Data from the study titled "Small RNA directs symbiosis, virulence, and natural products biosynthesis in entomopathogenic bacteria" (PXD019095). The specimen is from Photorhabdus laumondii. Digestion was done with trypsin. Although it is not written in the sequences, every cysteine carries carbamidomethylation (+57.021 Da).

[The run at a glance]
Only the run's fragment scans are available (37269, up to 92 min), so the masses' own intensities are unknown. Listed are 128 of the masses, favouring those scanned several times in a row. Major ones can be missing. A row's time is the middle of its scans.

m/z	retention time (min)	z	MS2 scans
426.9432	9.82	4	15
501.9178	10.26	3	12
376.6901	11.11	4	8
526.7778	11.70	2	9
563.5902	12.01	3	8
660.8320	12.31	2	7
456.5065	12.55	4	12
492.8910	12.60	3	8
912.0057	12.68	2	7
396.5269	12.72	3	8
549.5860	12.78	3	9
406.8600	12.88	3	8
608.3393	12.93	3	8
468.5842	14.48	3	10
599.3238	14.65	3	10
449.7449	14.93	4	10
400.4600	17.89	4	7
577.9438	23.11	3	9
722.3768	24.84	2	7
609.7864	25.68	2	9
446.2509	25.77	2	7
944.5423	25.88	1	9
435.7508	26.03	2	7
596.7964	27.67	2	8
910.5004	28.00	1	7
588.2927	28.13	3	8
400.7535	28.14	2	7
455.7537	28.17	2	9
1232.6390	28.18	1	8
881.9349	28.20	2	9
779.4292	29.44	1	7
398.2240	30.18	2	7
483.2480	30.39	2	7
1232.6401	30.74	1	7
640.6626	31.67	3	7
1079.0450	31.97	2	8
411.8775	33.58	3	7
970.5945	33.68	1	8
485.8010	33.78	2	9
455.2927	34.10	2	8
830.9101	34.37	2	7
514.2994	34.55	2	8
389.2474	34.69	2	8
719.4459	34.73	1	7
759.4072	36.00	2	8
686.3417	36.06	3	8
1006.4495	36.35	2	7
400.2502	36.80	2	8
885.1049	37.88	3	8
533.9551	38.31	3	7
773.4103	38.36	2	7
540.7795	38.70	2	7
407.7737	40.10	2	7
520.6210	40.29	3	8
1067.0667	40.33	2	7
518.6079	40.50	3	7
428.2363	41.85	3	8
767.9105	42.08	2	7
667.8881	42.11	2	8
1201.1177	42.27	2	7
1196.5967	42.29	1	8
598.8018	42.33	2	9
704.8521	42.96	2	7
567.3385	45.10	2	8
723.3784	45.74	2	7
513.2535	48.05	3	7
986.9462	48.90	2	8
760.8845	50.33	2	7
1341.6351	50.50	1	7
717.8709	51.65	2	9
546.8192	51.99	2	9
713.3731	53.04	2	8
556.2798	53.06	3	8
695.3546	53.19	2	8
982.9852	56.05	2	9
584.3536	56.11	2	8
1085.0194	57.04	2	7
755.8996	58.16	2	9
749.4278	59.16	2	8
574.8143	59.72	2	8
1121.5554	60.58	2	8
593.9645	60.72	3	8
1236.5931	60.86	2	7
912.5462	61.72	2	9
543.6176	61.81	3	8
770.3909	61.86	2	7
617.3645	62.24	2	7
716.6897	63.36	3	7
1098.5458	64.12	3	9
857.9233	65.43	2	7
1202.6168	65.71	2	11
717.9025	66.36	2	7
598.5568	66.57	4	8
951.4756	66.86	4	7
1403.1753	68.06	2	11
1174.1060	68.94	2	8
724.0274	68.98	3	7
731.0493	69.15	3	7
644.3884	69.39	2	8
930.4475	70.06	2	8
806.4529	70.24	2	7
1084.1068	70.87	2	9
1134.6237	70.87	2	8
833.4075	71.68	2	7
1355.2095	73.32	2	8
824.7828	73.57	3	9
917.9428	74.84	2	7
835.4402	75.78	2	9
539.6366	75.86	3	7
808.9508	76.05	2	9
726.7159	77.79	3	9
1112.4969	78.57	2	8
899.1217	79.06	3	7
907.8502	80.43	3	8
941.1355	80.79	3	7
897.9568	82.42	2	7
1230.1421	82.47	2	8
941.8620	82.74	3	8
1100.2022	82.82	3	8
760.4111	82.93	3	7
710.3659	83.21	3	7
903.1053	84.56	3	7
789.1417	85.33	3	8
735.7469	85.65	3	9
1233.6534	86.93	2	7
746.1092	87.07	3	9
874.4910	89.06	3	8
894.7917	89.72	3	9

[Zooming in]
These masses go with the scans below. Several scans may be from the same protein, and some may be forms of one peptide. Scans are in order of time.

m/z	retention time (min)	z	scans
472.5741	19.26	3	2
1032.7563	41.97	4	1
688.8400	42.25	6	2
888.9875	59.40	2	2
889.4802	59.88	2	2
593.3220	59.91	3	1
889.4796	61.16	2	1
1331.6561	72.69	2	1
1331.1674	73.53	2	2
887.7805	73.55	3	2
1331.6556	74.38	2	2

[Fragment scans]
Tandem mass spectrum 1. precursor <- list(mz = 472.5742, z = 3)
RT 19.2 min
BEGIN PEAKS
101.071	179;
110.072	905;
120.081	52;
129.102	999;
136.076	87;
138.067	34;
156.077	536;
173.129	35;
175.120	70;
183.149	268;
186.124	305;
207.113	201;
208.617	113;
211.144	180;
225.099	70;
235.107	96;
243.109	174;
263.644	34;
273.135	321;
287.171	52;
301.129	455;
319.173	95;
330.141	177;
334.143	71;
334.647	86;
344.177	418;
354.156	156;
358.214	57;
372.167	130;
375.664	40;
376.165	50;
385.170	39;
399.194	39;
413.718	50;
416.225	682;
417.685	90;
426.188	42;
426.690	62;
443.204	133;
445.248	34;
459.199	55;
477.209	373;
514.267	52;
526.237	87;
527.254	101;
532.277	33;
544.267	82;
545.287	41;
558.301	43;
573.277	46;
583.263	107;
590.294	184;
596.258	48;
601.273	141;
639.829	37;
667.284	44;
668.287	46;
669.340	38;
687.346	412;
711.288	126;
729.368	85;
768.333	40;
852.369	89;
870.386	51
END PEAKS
Candidate: HYAATGKPLFSSH
Probability correct: 99%
Fragment annotation: 110.072 [imm. H]; 156.077 [y1]; 301.129 [b2]; 344.177 [y6^2+]; 687.346 [y6]; 477.209 [y4]; 273.135 [a2]; 186.124 [int(GK)]; 183.149 [int(PL-CO)]; 207.113 [int(YA-CO)]; 590.294 [y5]; 211.144 [int(PL)]; 330.141 [y3]; 243.109 [y2]; 354.156 [b3-H2O]; 601.273 [b6]; 443.204 [b4]; 372.167 [b3]; 583.263 [b6-H2O]; 235.107 [int(YA)]; 526.237 [b5-H2O]; 136.076 [imm. Y]; 729.368 [b7]; 225.099 [y2-H2O]; 358.214 [int(PLF)]; 459.199 [y4-H2O]; 514.267 [y10-NH3^2+]; 120.081 [imm. F]; 287.171 [int(TGK)]; 413.718 [b8^2+]; 573.277 [a6]; 558.301 [y11^2+]; 669.340 [y6-H2O]; 639.829 [y12^2+]; 138.067 [y1-H2O]; 445.248 [int(PLFS)]; 532.277 [int(PLFSS)]

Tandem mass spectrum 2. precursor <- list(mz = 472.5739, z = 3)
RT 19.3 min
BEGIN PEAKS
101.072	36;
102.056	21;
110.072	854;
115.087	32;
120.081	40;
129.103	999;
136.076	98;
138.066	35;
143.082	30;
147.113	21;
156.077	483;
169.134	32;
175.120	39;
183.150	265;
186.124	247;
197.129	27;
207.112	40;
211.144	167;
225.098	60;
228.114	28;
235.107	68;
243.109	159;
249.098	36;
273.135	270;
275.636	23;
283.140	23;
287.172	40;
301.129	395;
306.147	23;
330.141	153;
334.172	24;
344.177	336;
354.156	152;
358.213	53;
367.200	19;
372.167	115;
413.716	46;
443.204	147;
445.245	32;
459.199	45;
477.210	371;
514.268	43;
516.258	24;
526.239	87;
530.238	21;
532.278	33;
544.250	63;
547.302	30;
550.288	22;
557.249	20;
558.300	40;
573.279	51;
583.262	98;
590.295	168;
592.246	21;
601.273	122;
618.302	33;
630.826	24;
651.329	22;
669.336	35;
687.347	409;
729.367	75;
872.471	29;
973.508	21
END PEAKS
The same precursor as scan 1 and at about the same time. Shared peaks include that scan's y1, y2, y3, y4, y5, y6, y6^2+ and y11^2+.
Candidate: HYAATGKPLFSSH
Probability correct: 99%
Fragment annotation: 110.072 [imm. H]; 156.077 [y1]; 687.347 [y6]; 301.129 [b2]; 477.210 [y4]; 344.177 [y6^2+]; 273.135 [a2]; 183.150 [int(PL-CO)]; 186.124 [int(GK)]; 590.295 [y5]; 211.144 [int(PL)]; 243.109 [y2]; 330.141 [y3]; 354.156 [b3-H2O]; 443.204 [b4]; 601.273 [b6]; 372.167 [b3]; 136.076 [imm. Y]; 583.262 [b6-H2O]; 526.239 [b5-H2O]; 729.367 [b7]; 235.107 [int(YA)]; 544.250 [b5]; 225.098 [y2-H2O]; 358.213 [int(PLF)]; 573.279 [a6]; 413.716 [b8^2+]; 459.199 [y4-H2O]; 514.268 [y10-NH3^2+]; 287.172 [int(TGK)]; 558.300 [y11^2+]; 120.081 [imm. F]; 207.112 [int(YA-CO)]; 669.336 [y6-H2O]; 138.066 [y1-H2O]; 532.278 [int(PLFSS)]; 115.087 [int(AA-CO)]; 445.245 [int(PLFS)]; 143.082 [int(AA)]; 872.471 [y8]; 516.258 [a5]; 630.826 [b12^2+]; 306.147 [int(YAA)]; 973.508 [y9]

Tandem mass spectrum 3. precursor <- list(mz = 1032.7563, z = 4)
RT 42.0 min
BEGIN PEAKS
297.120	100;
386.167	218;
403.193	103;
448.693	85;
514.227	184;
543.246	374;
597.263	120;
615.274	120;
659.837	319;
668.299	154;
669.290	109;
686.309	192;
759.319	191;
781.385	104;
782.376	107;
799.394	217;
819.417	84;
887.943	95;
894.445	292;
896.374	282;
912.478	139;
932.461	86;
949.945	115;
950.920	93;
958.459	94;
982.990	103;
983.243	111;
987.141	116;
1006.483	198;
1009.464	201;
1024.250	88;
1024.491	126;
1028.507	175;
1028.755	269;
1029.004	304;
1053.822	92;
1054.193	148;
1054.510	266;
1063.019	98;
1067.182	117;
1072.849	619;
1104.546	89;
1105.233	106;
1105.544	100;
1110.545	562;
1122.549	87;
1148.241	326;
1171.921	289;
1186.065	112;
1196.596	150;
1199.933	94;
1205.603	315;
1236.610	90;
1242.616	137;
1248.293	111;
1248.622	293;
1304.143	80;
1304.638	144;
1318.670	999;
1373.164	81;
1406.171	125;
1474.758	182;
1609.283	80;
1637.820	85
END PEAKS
Candidate: AEGQQTAILGSISGAHHVHQMAEHYGVPVILHTDHCAR
Probability correct: 99%
Fragment annotation: 1318.670 [y11]; 1072.849 [y29^3+]; 1110.545 [y30^3+]; 543.246 [y4]; 1148.241 [y31^3+]; 659.837 [y11^2+]; 1205.603 [y33^3+]; 1029.004 [precursor-NH3^4+ 2nd isotope]; 1248.622 [y34^3+ isotope]; 1171.921 [y32^3+]; 896.374 [y7]; 1028.755 [precursor-NH3^4+ isotope]; 386.167 [b4]; 799.394 [b8]; 1009.464 [y8]; 686.309 [b7]; 759.319 [y6]; 514.227 [b5]; 1474.758 [y13]; 1028.507 [precursor-NH3^4+]; 668.299 [b7-H2O]; 912.478 [b9]; 615.274 [b6]; 597.263 [b6-H2O]; 987.141 [y26^3+]; 1186.065 [y20^2+]; 1248.293 [y34^3+]; 669.290 [b7-NH3]; 782.376 [b8-NH3]; 781.385 [b8-H2O]; 1105.544 [y9-H2O isotope]; 887.943 [y15^2+]; 1104.546 [y9-H2O]; 1122.549 [y9]; 1637.820 [y14]; 448.693 [y7^2+]; 819.417 [y14^2+]

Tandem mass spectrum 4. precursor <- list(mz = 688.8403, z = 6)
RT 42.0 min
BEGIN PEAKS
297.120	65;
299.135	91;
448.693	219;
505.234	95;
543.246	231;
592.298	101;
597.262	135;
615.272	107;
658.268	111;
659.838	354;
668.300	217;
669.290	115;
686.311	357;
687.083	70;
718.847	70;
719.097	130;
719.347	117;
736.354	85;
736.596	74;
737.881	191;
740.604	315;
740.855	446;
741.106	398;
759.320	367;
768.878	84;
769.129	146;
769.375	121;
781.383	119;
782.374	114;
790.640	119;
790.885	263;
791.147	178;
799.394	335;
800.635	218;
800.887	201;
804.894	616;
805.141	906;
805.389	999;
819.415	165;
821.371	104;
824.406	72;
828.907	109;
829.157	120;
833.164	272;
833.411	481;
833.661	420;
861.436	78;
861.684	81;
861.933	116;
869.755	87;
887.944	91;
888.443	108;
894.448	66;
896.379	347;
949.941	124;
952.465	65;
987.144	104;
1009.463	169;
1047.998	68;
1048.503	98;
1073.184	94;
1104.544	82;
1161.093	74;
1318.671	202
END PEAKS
Same neutral mass as scan 3, at another charge and at about the same time. The peaks in common include that scan's y7, y7^2+, y8, y11, y11^2+, y14^2+, y15^2+ and y26^3+.
Candidate: AEGQQTAILGSISGAHHVHQMAEHYGVPVILHTDHCAR
Probability correct: 90%
Fragment annotation: 759.320 [y6]; 686.311 [b7]; 659.838 [y11^2+]; 896.379 [y7]; 799.394 [b8]; 543.246 [y4]; 448.693 [y7^2+]; 668.300 [b7-H2O]; 1318.671 [y11]; 737.881 [y13^2+]; 1009.463 [y8]; 819.415 [y14^2+]; 597.262 [b6-H2O]; 781.383 [b8-H2O]; 669.290 [b7-NH3]; 782.374 [b8-NH3]; 658.268 [y5]; 888.443 [y15^2+ isotope]; 615.272 [b6]; 987.144 [y26^3+]; 592.298 [y15^3+]; 505.234 [y8^2+]; 887.944 [y15^2+]; 869.755 [y22^3+]; 1104.544 [y9-H2O]; 952.465 [y16^2+]

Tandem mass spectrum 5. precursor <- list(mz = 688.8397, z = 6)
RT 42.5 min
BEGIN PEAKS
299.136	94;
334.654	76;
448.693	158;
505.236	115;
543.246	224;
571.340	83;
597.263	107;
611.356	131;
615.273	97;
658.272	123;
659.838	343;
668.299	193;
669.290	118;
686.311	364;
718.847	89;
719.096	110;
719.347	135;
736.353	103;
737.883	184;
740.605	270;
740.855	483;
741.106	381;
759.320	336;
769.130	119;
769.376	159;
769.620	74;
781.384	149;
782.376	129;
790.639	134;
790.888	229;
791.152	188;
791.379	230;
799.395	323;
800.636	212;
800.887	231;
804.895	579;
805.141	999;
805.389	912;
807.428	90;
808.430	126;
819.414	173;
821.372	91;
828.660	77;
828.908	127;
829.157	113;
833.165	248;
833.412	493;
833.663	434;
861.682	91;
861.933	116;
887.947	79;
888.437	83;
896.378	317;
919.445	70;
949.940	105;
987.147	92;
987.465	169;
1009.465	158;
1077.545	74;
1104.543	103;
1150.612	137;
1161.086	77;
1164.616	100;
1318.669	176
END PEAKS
Same neutral mass as scan 3, in a different charge state. The peaks in common include that scan's y6, y7, y7^2+, y8, y11, y11^2+, y14^2+ and y15^2+.
Candidate: AEGQQTAILGSISGAHHVHQMAEHYGVPVILHTDHCAR
Probability correct: 90%
Fragment annotation: 686.311 [b7]; 659.838 [y11^2+]; 759.320 [y6]; 799.395 [b8]; 896.378 [y7]; 543.246 [y4]; 668.299 [b7-H2O]; 737.883 [y13^2+]; 1318.669 [y11]; 819.414 [y14^2+]; 448.693 [y7^2+]; 1009.465 [y8]; 781.384 [b8-H2O]; 782.376 [b8-H2O isotope]; 658.272 [y5]; 669.290 [b7-NH3]; 505.236 [y8^2+]; 597.263 [b6-H2O]; 1104.543 [y9-H2O]; 615.273 [b6]; 888.437 [y15^2+ isotope]; 887.947 [y15^2+]

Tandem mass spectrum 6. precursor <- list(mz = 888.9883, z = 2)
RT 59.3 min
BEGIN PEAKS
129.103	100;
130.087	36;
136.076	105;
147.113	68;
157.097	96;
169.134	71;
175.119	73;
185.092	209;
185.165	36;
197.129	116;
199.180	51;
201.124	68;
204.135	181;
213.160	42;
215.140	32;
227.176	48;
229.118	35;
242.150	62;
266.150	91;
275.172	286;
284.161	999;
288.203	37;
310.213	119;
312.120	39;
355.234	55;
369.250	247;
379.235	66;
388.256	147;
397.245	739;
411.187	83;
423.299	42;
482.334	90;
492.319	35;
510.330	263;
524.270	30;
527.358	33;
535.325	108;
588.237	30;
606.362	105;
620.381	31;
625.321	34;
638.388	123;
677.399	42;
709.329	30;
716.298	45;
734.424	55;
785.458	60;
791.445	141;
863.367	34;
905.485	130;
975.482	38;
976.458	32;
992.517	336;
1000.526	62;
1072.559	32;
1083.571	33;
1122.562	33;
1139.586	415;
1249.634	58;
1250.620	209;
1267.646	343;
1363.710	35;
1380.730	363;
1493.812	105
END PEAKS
Candidate: SPVIIQFSNGGAAFIAGK
Probability correct: 99%
Fragment annotation: 284.161 [b3]; 397.245 [b4]; 1139.586 [y12]; 1380.730 [y14]; 1267.646 [y13]; 992.517 [y11]; 275.172 [y3]; 510.330 [b5]; 369.250 [a4]; 185.092 [b2]; 1250.620 [y13-NH3]; 204.135 [y2]; 388.256 [y4]; 791.445 [y9]; 905.485 [y10]; 638.388 [b6]; 310.213 [int(PVI)]; 197.129 [int(PV)]; 535.325 [y5]; 1493.812 [y15]; 606.362 [y6]; 129.103 [y1-H2O]; 157.097 [a2]; 266.150 [b3-H2O]; 482.334 [a5]; 169.134 [int(PV-CO)]; 147.113 [y1]; 379.235 [b4-H2O]; 242.150 [int(IQ)]; 785.458 [b7]; 1249.634 [y13-H2O]; 734.424 [y8]; 355.234 [int(IIQ)]; 199.180 [int(II-CO)]; 227.176 [int(II)]; 213.160 [int(VI)]; 677.399 [y7]; 423.299 [int(PVII)]; 975.482 [y11-NH3]; 130.087 [y1-NH3]; 185.165 [int(VI-CO)]; 1363.710 [y14-NH3]; 492.319 [b5-H2O]; 625.321 [y13-H2O^2+]; 1122.562 [y12-NH3]; 620.381 [b6-H2O]

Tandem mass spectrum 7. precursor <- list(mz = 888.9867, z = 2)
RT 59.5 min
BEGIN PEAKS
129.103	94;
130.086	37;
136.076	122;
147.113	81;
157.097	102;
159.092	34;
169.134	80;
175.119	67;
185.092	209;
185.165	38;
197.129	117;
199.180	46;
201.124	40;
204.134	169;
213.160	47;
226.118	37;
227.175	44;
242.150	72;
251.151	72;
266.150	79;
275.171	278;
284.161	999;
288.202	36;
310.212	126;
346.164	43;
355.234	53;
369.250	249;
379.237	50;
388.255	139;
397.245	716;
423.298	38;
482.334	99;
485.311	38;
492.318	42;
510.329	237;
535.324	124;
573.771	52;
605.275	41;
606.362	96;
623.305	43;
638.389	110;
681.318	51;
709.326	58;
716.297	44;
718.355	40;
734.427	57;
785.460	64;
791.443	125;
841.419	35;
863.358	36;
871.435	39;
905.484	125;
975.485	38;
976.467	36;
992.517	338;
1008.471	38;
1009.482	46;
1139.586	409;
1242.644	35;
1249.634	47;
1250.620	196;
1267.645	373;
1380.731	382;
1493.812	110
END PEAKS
The same precursor as scan 6 and at about the same time. The peaks in common include scan 6's y8, y9, y10, y11, y12, y13, y14 and y15.
Candidate: SPVIIQFSNGGAAFIAGK
Probability correct: 99%
Fragment annotation: 284.161 [b3]; 397.245 [b4]; 1139.586 [y12]; 1380.731 [y14]; 1267.645 [y13]; 992.517 [y11]; 275.171 [y3]; 369.250 [a4]; 510.329 [b5]; 185.092 [b2]; 1250.620 [y13-NH3]; 204.134 [y2]; 388.255 [y4]; 310.212 [int(PVI)]; 791.443 [y9]; 905.484 [y10]; 535.324 [y5]; 197.129 [int(PV)]; 638.389 [b6]; 1493.812 [y15]; 157.097 [a2]; 482.334 [a5]; 606.362 [y6]; 129.103 [y1-H2O]; 147.113 [y1]; 169.134 [int(PV-CO)]; 266.150 [b3-H2O]; 242.150 [int(IQ)]; 785.460 [b7]; 734.427 [y8]; 355.234 [int(IIQ)]; 379.237 [b4-H2O]; 213.160 [int(VI)]; 1249.634 [y13-H2O]; 199.180 [int(II-CO)]; 227.175 [int(II)]; 492.318 [b5-H2O]; 185.165 [int(VI-CO)]; 975.485 [y11-NH3]; 423.298 [int(PVII)]; 130.086 [y1-NH3]; 1242.644 [b13]

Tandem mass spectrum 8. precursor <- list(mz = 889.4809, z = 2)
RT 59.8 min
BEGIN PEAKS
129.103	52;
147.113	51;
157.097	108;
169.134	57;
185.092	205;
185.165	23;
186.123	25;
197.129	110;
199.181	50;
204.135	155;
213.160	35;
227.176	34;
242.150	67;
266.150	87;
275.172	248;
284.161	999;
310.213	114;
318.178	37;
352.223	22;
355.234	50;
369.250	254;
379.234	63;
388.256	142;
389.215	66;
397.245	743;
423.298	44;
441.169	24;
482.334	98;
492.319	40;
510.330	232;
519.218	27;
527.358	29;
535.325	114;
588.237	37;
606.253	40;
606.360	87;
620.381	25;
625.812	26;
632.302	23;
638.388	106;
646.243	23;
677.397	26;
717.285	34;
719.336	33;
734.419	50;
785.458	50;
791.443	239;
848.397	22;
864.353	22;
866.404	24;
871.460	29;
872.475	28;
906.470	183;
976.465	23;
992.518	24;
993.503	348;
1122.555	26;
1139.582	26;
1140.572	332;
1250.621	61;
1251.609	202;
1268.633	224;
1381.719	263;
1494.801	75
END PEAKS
Compared with scan 6, the neutral mass is about 0.99 Da heavier. The peaks in common include that scan's y2, y3, y4, y5, y6, y7, y8 and y9. Moved by the same mass: that scan's y10 to 906.470, y11 to 993.503, y12 to 1140.572, y13 to 1268.633, y14 to 1381.719.
Candidate: SPVIIQFSN[Deamidated]GGAAFIAGK
Probability correct: 99%
Fragment annotation: 284.161 [b3]; 397.245 [b4]; 993.503 [y11]; 1140.572 [y12]; 1381.719 [y14]; 369.250 [a4]; 275.172 [y3]; 791.443 [y9]; 510.330 [b5]; 1268.633 [y13]; 185.092 [b2]; 1251.609 [y13-NH3]; 906.470 [y10]; 204.135 [y2]; 388.256 [y4]; 535.325 [y5]; 310.213 [int(PVI)]; 197.129 [int(PV)]; 157.097 [a2]; 638.388 [b6]; 482.334 [a5]; 266.150 [b3-H2O]; 606.360 [y6]; 1494.801 [y15]; 242.150 [int(IQ)]; 389.215 [int(IQF)]; 379.234 [b4-H2O]; 1250.621 [y13-H2O]; 169.134 [int(PV-CO)]; 129.103 [y1-H2O]; 147.113 [y1]; 199.181 [int(II-CO)]; 355.234 [int(IIQ)]; 785.458 [b7]; 734.419 [y8]; 423.298 [int(PVII)]; 492.319 [b5-H2O]; 213.160 [int(VI)]; 227.176 [int(II)]; 1122.555 [y12-H2O]; 625.812 [y13-H2O^2+]; 677.397 [y7]; 620.381 [b6-H2O]; 186.123 [y2-H2O]; 185.165 [int(VI-CO)]

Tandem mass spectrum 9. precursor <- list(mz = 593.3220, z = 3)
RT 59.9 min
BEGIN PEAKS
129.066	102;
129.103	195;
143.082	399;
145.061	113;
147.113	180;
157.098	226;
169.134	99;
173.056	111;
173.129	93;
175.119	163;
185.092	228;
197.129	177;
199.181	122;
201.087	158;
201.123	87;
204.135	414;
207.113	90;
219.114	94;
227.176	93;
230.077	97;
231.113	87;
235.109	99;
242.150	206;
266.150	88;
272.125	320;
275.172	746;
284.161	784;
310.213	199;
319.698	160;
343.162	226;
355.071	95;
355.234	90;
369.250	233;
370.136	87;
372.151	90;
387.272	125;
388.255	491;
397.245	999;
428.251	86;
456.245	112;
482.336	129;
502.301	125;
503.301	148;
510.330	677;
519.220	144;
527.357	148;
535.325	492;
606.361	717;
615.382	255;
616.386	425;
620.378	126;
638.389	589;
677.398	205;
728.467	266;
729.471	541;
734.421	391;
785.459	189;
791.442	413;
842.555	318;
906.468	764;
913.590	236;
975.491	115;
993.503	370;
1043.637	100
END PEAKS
The same neutral mass as scan 8, at another charge and at about the same time. The peaks in common include scan 8's y4, y5, y6, y7, y8, y9, y10 and y11.
Candidate: SPVIIQFSN[Deamidated]GGAAFIAGK
Probability correct: 90%
Fragment annotation: 397.245 [b4]; 284.161 [b3]; 906.468 [y10]; 275.172 [y3]; 606.361 [y6]; 510.330 [b5]; 638.389 [b6]; 535.325 [y5]; 388.255 [y4]; 204.135 [y2]; 791.442 [y9]; 143.082 [int(AA)]; 734.421 [y8]; 993.503 [y11]; 369.250 [a4]; 185.092 [b2]; 157.098 [a2]; 242.150 [int(IQ)]; 677.398 [y7]; 310.213 [int(PVI)]; 129.103 [y1-H2O]; 785.459 [b7]; 147.113 [y1]; 197.129 [int(PV)]; 482.336 [a5]; 620.378 [b6-H2O]; 502.301 [int(IIQF)]; 199.181 [int(II-CO)]; 975.491 [y11-H2O]; 145.061 [int(N[Deamidated]G-CO)]; 173.056 [int(N[Deamidated]G)]; 129.066 [int(GA)]; 235.109 [int(FS)]; 169.134 [int(PV-CO)]; 230.077 [int(N[Deamidated]GG)]; 219.114 [int(AF)]; 227.176 [int(II)]; 207.113 [int(FS-CO)]; 355.234 [int(IIQ)]; 266.150 [b3-H2O]

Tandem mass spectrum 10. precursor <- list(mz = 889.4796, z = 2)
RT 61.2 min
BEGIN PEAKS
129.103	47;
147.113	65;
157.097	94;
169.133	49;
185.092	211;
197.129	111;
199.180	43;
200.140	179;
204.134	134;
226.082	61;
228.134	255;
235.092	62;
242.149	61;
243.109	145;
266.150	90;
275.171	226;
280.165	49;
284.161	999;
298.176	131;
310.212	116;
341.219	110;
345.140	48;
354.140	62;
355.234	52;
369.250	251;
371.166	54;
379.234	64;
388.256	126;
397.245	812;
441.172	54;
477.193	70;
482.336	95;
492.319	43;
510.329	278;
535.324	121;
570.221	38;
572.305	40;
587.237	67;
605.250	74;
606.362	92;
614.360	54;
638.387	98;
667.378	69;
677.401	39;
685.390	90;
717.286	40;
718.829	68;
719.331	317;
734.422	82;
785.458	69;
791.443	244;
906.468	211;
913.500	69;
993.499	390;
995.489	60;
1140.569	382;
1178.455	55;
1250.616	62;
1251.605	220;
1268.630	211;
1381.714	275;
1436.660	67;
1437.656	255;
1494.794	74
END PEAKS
The same neutral mass as scan 9, at another charge. The peaks in common include scan 9's y4, y5, y6, y7, y8, y9, y10 and y11.
Candidate: SPVIIQFSN[Deamidated]GGAAFIAGK
Probability correct: 99%
Fragment annotation: 284.161 [b3]; 397.245 [b4]; 993.499 [y11]; 1140.569 [y12]; 510.329 [b5]; 1381.714 [y14]; 369.250 [a4]; 791.443 [y9]; 275.171 [y3]; 1251.605 [y13-NH3]; 1268.630 [y13]; 906.468 [y10]; 185.092 [b2]; 204.134 [y2]; 388.256 [y4]; 535.324 [y5]; 310.212 [int(PVI)]; 197.129 [int(PV)]; 638.387 [b6]; 482.336 [a5]; 157.097 [a2]; 606.362 [y6]; 266.150 [b3-H2O]; 734.422 [y8]; 1494.794 [y15]; 785.458 [b7]; 147.113 [y1]; 379.234 [b4-H2O]; 1250.616 [y13-H2O]; 242.149 [int(IQ)]; 355.234 [int(IIQ)]; 169.133 [int(PV-CO)]; 129.103 [y1-H2O]; 492.319 [b5-H2O]; 677.401 [y7]

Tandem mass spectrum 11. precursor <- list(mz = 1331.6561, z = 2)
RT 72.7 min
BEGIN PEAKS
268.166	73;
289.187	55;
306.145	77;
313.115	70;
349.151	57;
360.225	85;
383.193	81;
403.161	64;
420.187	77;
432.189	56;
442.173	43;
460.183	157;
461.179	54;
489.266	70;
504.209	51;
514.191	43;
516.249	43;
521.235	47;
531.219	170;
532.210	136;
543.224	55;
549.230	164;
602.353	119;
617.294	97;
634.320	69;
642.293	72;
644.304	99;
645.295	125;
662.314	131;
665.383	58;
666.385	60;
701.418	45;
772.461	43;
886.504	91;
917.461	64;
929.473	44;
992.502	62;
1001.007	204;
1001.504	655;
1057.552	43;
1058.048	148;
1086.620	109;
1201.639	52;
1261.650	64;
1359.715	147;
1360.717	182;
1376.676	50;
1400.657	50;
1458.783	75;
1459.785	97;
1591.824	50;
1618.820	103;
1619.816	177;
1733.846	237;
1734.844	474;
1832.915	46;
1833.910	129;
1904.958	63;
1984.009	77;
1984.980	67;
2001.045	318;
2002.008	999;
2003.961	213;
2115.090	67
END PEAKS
Candidate: ENSFALPAVN[Deamidated]CVGTDSINAVLEAAAK
Probability correct: 95%
Fragment annotation: 1734.844 [y17 isotope]; 1733.846 [y17]; 1001.007 [y20^2+]; 1360.717 [y14 isotope]; 1619.816 [y16 isotope]; 531.219 [b5-H2O]; 549.230 [b5]; 460.183 [b4-H2O]; 1359.715 [y14]; 532.210 [b5-NH3]; 662.314 [b6]; 645.295 [b6-NH3]; 602.353 [y6]; 1086.620 [y11]; 1618.820 [y16]; 644.304 [b6-H2O]; 1459.785 [y15 isotope]; 886.504 [y9]; 360.225 [y4]; 383.193 [int(PAVN[Deamidated])]; 306.145 [int(SFA)]; 420.187 [int(NSFA)]; 1458.783 [y15]; 268.166 [int(PAV)]; 642.293 [int(PAVN[Deamidated]CV)]; 313.115 [b3-H2O]; 489.266 [y5]; 634.320 [a6]; 992.502 [y20-NH3^2+]; 349.151 [int(NSF)]; 289.187 [y3]; 543.224 [int(PAVN[Deamidated]C)]; 461.179 [b4-H2O isotope]; 1201.639 [y12]; 521.235 [a5]; 1832.915 [y18]; 701.418 [y7]; 929.473 [b9]; 772.461 [y8]; 1057.552 [y21^2+]

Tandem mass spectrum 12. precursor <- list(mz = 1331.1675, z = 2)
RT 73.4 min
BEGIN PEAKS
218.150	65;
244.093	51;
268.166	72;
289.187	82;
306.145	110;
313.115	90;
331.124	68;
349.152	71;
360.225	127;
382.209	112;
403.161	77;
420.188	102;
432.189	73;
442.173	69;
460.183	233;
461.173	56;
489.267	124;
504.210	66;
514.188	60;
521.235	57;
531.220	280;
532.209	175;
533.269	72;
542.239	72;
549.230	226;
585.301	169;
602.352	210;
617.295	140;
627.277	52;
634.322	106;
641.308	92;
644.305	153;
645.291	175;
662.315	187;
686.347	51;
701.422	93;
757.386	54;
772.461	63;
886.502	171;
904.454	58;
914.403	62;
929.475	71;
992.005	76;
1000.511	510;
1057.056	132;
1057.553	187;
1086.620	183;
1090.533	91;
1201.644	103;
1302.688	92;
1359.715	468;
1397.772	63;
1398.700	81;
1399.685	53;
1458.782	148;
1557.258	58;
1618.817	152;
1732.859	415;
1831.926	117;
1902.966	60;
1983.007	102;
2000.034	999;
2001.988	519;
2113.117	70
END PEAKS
Against scan 11, this peptide measures about 0.98 Da lighter. Shared peaks include that scan's y7, y8, y9, y11, y12, y14, y15 and y16. Moved by the same mass, divided by the ion's charge: that scan's y17 to 1732.859, y18 to 1831.926, y20^2+ to 1000.511, y21^2+ to 1057.056.
Candidate: ENSFALPAVNCVGTDSINAVLEAAAK
Probability correct: 99%
Fragment annotation: 2000.034 [y20]; 1000.511 [y20^2+]; 1359.715 [y14]; 1732.859 [y17]; 531.220 [b5-H2O]; 460.183 [b4-H2O]; 549.230 [b5]; 602.352 [y6]; 1057.553 [y21^2+ isotope]; 662.315 [b6]; 1086.620 [y11]; 645.291 [b6-NH3]; 532.209 [b5-NH3]; 886.502 [y9]; 644.305 [b6-H2O]; 1618.817 [y16]; 1458.782 [y15]; 1057.056 [y21^2+]; 360.225 [y4]; 489.267 [y5]; 1831.926 [y18]; 382.209 [int(PAVN)]; 306.145 [int(SFA)]; 634.322 [a6]; 1201.644 [y12]; 1983.007 [y20-NH3]; 420.188 [int(NSFA)]; 701.422 [y7]; 641.308 [int(PAVNCV)]; 1302.688 [y13]; 313.115 [b3-H2O]; 289.187 [y3]; 992.005 [y20-NH3^2+]; 542.239 [int(PAVNC)]; 268.166 [int(PAV)]; 929.475 [b9]; 349.152 [int(NSF)]; 2113.117 [y21]; 331.124 [b3]; 218.150 [y2]; 772.461 [y8]; 1902.966 [y19]; 521.235 [a5]; 461.173 [b4-NH3]; 244.093 [b2]

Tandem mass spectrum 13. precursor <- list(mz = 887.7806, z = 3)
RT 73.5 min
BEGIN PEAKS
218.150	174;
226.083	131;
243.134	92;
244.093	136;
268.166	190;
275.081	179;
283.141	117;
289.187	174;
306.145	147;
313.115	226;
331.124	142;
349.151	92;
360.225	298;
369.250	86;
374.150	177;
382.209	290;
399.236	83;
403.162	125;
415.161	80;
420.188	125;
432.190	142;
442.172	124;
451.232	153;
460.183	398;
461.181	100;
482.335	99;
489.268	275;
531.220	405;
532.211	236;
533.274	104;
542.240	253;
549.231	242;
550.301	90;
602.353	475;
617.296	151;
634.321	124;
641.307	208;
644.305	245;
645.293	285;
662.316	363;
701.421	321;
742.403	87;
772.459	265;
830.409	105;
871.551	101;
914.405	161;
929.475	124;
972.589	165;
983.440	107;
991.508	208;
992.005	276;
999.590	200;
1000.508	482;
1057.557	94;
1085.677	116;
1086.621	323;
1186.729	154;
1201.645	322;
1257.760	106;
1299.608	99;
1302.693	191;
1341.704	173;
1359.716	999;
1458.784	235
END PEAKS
Same neutral mass as scan 12, in a different charge state and at about the same time. Shared peaks include scan 12's y7, y8, y11, y12, y13, y14, y15 and y20^2+.
Candidate: ENSFALPAVNCVGTDSINAVLEAAAK
Probability correct: 99%
Fragment annotation: 1359.716 [y14]; 1000.508 [y20^2+]; 602.353 [y6]; 531.220 [b5-H2O]; 460.183 [b4-H2O]; 662.316 [b6]; 1086.621 [y11]; 1201.645 [y12]; 701.421 [y7]; 360.225 [y4]; 382.209 [int(PAVN)]; 645.293 [b6-NH3]; 992.005 [y20-NH3^2+]; 489.268 [y5]; 772.459 [y8]; 542.240 [int(PAVNC)]; 644.305 [b6-H2O]; 549.231 [b5]; 1458.784 [y15]; 313.115 [b3-H2O]; 641.307 [int(PAVNCV)]; 991.508 [y20-H2O^2+]; 999.590 [y10]; 1302.693 [y13]; 268.166 [int(PAV)]; 275.081 [int(NC)]; 374.150 [int(VNC)]; 289.187 [y3]; 218.150 [y2]; 1341.704 [y14-H2O]; 306.145 [int(SFA)]; 331.124 [b3]; 244.093 [b2]; 226.083 [b2-H2O]; 420.188 [int(NSFA)]; 634.321 [a6]; 929.475 [b9]; 830.409 [b8]; 461.181 [b4-H2O isotope]; 349.151 [int(NSF)]; 243.134 [int(LE)]
Apparently also in the isolation window: SDMGGAATLTGALALAISR [z=2] - 972.589 [y10]; 1085.677 [y11]; 1186.729 [y12]; 1257.760 [y13]

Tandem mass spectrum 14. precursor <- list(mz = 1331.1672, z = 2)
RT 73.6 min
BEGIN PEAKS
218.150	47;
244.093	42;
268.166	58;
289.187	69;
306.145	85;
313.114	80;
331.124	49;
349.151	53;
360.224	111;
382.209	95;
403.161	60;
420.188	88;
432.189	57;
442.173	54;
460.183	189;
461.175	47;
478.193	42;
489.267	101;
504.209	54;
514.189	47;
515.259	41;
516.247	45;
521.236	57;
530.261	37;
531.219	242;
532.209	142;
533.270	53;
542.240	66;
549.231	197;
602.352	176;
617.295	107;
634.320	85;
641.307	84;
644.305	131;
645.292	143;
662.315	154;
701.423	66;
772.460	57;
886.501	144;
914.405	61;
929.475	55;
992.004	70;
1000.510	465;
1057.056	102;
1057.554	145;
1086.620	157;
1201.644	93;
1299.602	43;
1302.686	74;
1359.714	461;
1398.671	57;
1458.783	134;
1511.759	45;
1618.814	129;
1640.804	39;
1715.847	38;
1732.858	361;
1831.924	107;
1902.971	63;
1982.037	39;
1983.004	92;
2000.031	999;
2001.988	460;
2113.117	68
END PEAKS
The same neutral mass as scan 13, in a different charge state and at about the same time. Shared peaks include that scan's y7, y8, y11, y12, y13, y14, y15 and y20^2+.
Candidate: ENSFALPAVNCVGTDSINAVLEAAAK
Probability correct: 99%
Fragment annotation: 2000.031 [y20]; 1000.510 [y20^2+]; 1359.714 [y14]; 1732.858 [y17]; 531.219 [b5-H2O]; 549.231 [b5]; 460.183 [b4-H2O]; 602.352 [y6]; 1086.620 [y11]; 662.315 [b6]; 1057.554 [y21^2+ isotope]; 886.501 [y9]; 645.292 [b6-NH3]; 532.209 [b5-NH3]; 1458.783 [y15]; 644.305 [b6-H2O]; 1618.814 [y16]; 360.224 [y4]; 1831.924 [y18]; 1057.056 [y21^2+]; 489.267 [y5]; 382.209 [int(PAVN)]; 1201.644 [y12]; 1983.004 [y20-NH3]; 420.188 [int(NSFA)]; 634.320 [a6]; 306.145 [int(SFA)]; 641.307 [int(PAVNCV)]; 313.114 [b3-H2O]; 1302.686 [y13]; 992.004 [y20-NH3^2+]; 289.187 [y3]; 2113.117 [y21]; 701.423 [y7]; 542.240 [int(PAVNC)]; 1902.971 [y19]; 268.166 [int(PAV)]; 521.236 [a5]; 772.460 [y8]; 929.475 [b9]; 349.151 [int(NSF)]; 331.124 [b3]; 218.150 [y2]; 244.093 [b2]; 478.193 [b4]

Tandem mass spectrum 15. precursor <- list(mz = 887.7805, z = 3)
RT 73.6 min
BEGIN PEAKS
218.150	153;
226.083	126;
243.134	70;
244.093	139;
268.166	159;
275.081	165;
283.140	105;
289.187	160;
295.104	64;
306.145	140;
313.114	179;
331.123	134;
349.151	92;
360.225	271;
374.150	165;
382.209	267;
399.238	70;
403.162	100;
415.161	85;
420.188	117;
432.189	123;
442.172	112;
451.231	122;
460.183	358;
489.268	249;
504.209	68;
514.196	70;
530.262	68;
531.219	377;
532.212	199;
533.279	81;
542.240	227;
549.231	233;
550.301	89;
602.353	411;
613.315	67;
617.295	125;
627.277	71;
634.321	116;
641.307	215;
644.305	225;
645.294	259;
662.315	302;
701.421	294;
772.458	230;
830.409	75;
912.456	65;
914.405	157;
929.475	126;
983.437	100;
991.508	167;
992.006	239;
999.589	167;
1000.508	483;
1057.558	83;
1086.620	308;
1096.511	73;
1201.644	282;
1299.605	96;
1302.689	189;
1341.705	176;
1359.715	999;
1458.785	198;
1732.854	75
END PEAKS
Same neutral mass as scan 14, at another charge and at about the same time. The peaks in common include scan 14's y8, y11, y12, y13, y14, y15, y17 and y20^2+.
Candidate: ENSFALPAVNCVGTDSINAVLEAAAK
Probability correct: 99%
Fragment annotation: 1359.715 [y14]; 1000.508 [y20^2+]; 602.353 [y6]; 531.219 [b5-H2O]; 460.183 [b4-H2O]; 1086.620 [y11]; 662.315 [b6]; 701.421 [y7]; 1201.644 [y12]; 360.225 [y4]; 382.209 [int(PAVN)]; 645.294 [b6-NH3]; 489.268 [y5]; 992.006 [y20-NH3^2+]; 549.231 [b5]; 772.458 [y8]; 542.240 [int(PAVNC)]; 644.305 [b6-H2O]; 641.307 [int(PAVNCV)]; 1458.785 [y15]; 1302.689 [y13]; 313.114 [b3-H2O]; 1341.705 [y14-H2O]; 999.589 [y10]; 991.508 [y20-H2O^2+]; 275.081 [int(NC)]; 374.150 [int(VNC)]; 289.187 [y3]; 268.166 [int(PAV)]; 218.150 [y2]; 306.145 [int(SFA)]; 244.093 [b2]; 331.123 [b3]; 226.083 [b2-H2O]; 929.475 [b9]; 420.188 [int(NSFA)]; 634.321 [a6]; 349.151 [int(NSF)]; 830.409 [b8]; 1732.854 [y17]; 243.134 [int(LE)]; 912.456 [b9-NH3]

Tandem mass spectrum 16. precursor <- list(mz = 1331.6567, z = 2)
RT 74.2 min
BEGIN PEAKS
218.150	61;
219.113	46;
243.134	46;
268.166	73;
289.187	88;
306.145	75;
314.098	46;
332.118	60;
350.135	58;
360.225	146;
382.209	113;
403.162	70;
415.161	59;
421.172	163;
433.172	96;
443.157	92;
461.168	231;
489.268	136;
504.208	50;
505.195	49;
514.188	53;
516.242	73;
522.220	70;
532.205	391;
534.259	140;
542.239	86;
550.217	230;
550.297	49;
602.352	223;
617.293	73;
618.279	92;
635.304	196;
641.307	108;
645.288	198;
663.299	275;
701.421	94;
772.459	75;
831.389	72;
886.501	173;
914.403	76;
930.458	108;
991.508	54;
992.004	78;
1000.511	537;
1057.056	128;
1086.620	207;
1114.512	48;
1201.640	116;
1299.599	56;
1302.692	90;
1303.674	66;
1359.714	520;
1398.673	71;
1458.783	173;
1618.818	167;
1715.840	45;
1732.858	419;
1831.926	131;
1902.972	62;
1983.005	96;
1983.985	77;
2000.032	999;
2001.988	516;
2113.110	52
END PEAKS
Same precursor as scan 11, but 2 min later. A modification may sit on another residue here, which would move the fragments between the two sites. Shared peaks include scan 11's y7, y8, y9, y11, y12, y14, y15 and y16.
Candidate: EN[Deamidated]SFALPAVNCVGTDSINAVLEAAAK
Probability correct: 95%
Fragment annotation: 2000.032 [y20]; 1000.511 [y20^2+]; 1359.714 [y14]; 1732.858 [y17]; 532.205 [b5-H2O]; 663.299 [b6]; 461.168 [b4-H2O]; 550.217 [b5]; 602.352 [y6]; 1086.620 [y11]; 645.288 [b6-H2O]; 635.304 [a6]; 1458.783 [y15]; 886.501 [y9]; 1618.818 [y16]; 421.172 [int(N[Deamidated]SFA)]; 360.225 [y4]; 489.268 [y5]; 1831.926 [y18]; 1057.056 [y21^2+]; 1201.640 [y12]; 382.209 [int(PAVN)]; 641.307 [int(PAVNCV)]; 930.458 [b9]; 1983.005 [y20-NH3]; 701.421 [y7]; 1302.692 [y13]; 289.187 [y3]; 542.239 [int(PAVNC)]; 992.004 [y20-NH3^2+]; 1983.985 [y20-NH3 isotope]; 306.145 [int(SFA)]; 772.459 [y8]; 268.166 [int(PAV)]; 831.389 [b8]; 522.220 [a5]; 1303.674 [y13 isotope]; 1902.972 [y19]; 218.150 [y2]; 350.135 [int(N[Deamidated]SF)]; 991.508 [y20-H2O^2+]; 2113.110 [y21]; 314.098 [b3-H2O]; 219.113 [int(FA)]; 243.134 [int(LE)]; 1715.840 [y17-NH3]

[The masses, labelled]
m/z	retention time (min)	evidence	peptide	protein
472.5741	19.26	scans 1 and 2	HYAATGKPLFSSH	fbaA
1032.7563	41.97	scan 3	AEGQQTAILGSISGAHHVHQMAEHYGVPVILHTDHCAR	fbaA
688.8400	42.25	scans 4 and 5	AEGQQTAILGSISGAHHVHQMAEHYGVPVILHTDHCAR	fbaA
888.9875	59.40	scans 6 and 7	SPVIIQFSNGGAAFIAGK	fbaA
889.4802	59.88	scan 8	SPVIIQFSN[Deamidated]GGAAFIAGK	fbaA
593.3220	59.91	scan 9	SPVIIQFSN[Deamidated]GGAAFIAGK	fbaA
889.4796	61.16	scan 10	SPVIIQFSN[Deamidated]GGAAFIAGK	fbaA
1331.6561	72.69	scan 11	ENSFALPAVN[Deamidated]CVGTDSINAVLEAAAK	fbaA
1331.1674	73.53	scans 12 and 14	ENSFALPAVNCVGTDSINAVLEAAAK	fbaA
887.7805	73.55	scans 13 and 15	ENSFALPAVNCVGTDSINAVLEAAAK	fbaA
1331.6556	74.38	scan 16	EN[Deamidated]SFALPAVNCVGTDSINAVLEAAAK	fbaA

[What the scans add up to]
- Scans 1, 2, 3, 4, 5, 6, 7, 8, 9, 10, 11, 12, 13, 14, 15 and 16: 4 peptides of Fructose-bisphosphate aldolase (fbaA, A0A6L9JJG4). These scans cover residues 27-52, 55-72, 76-113 and 129-141 of its 358 residues.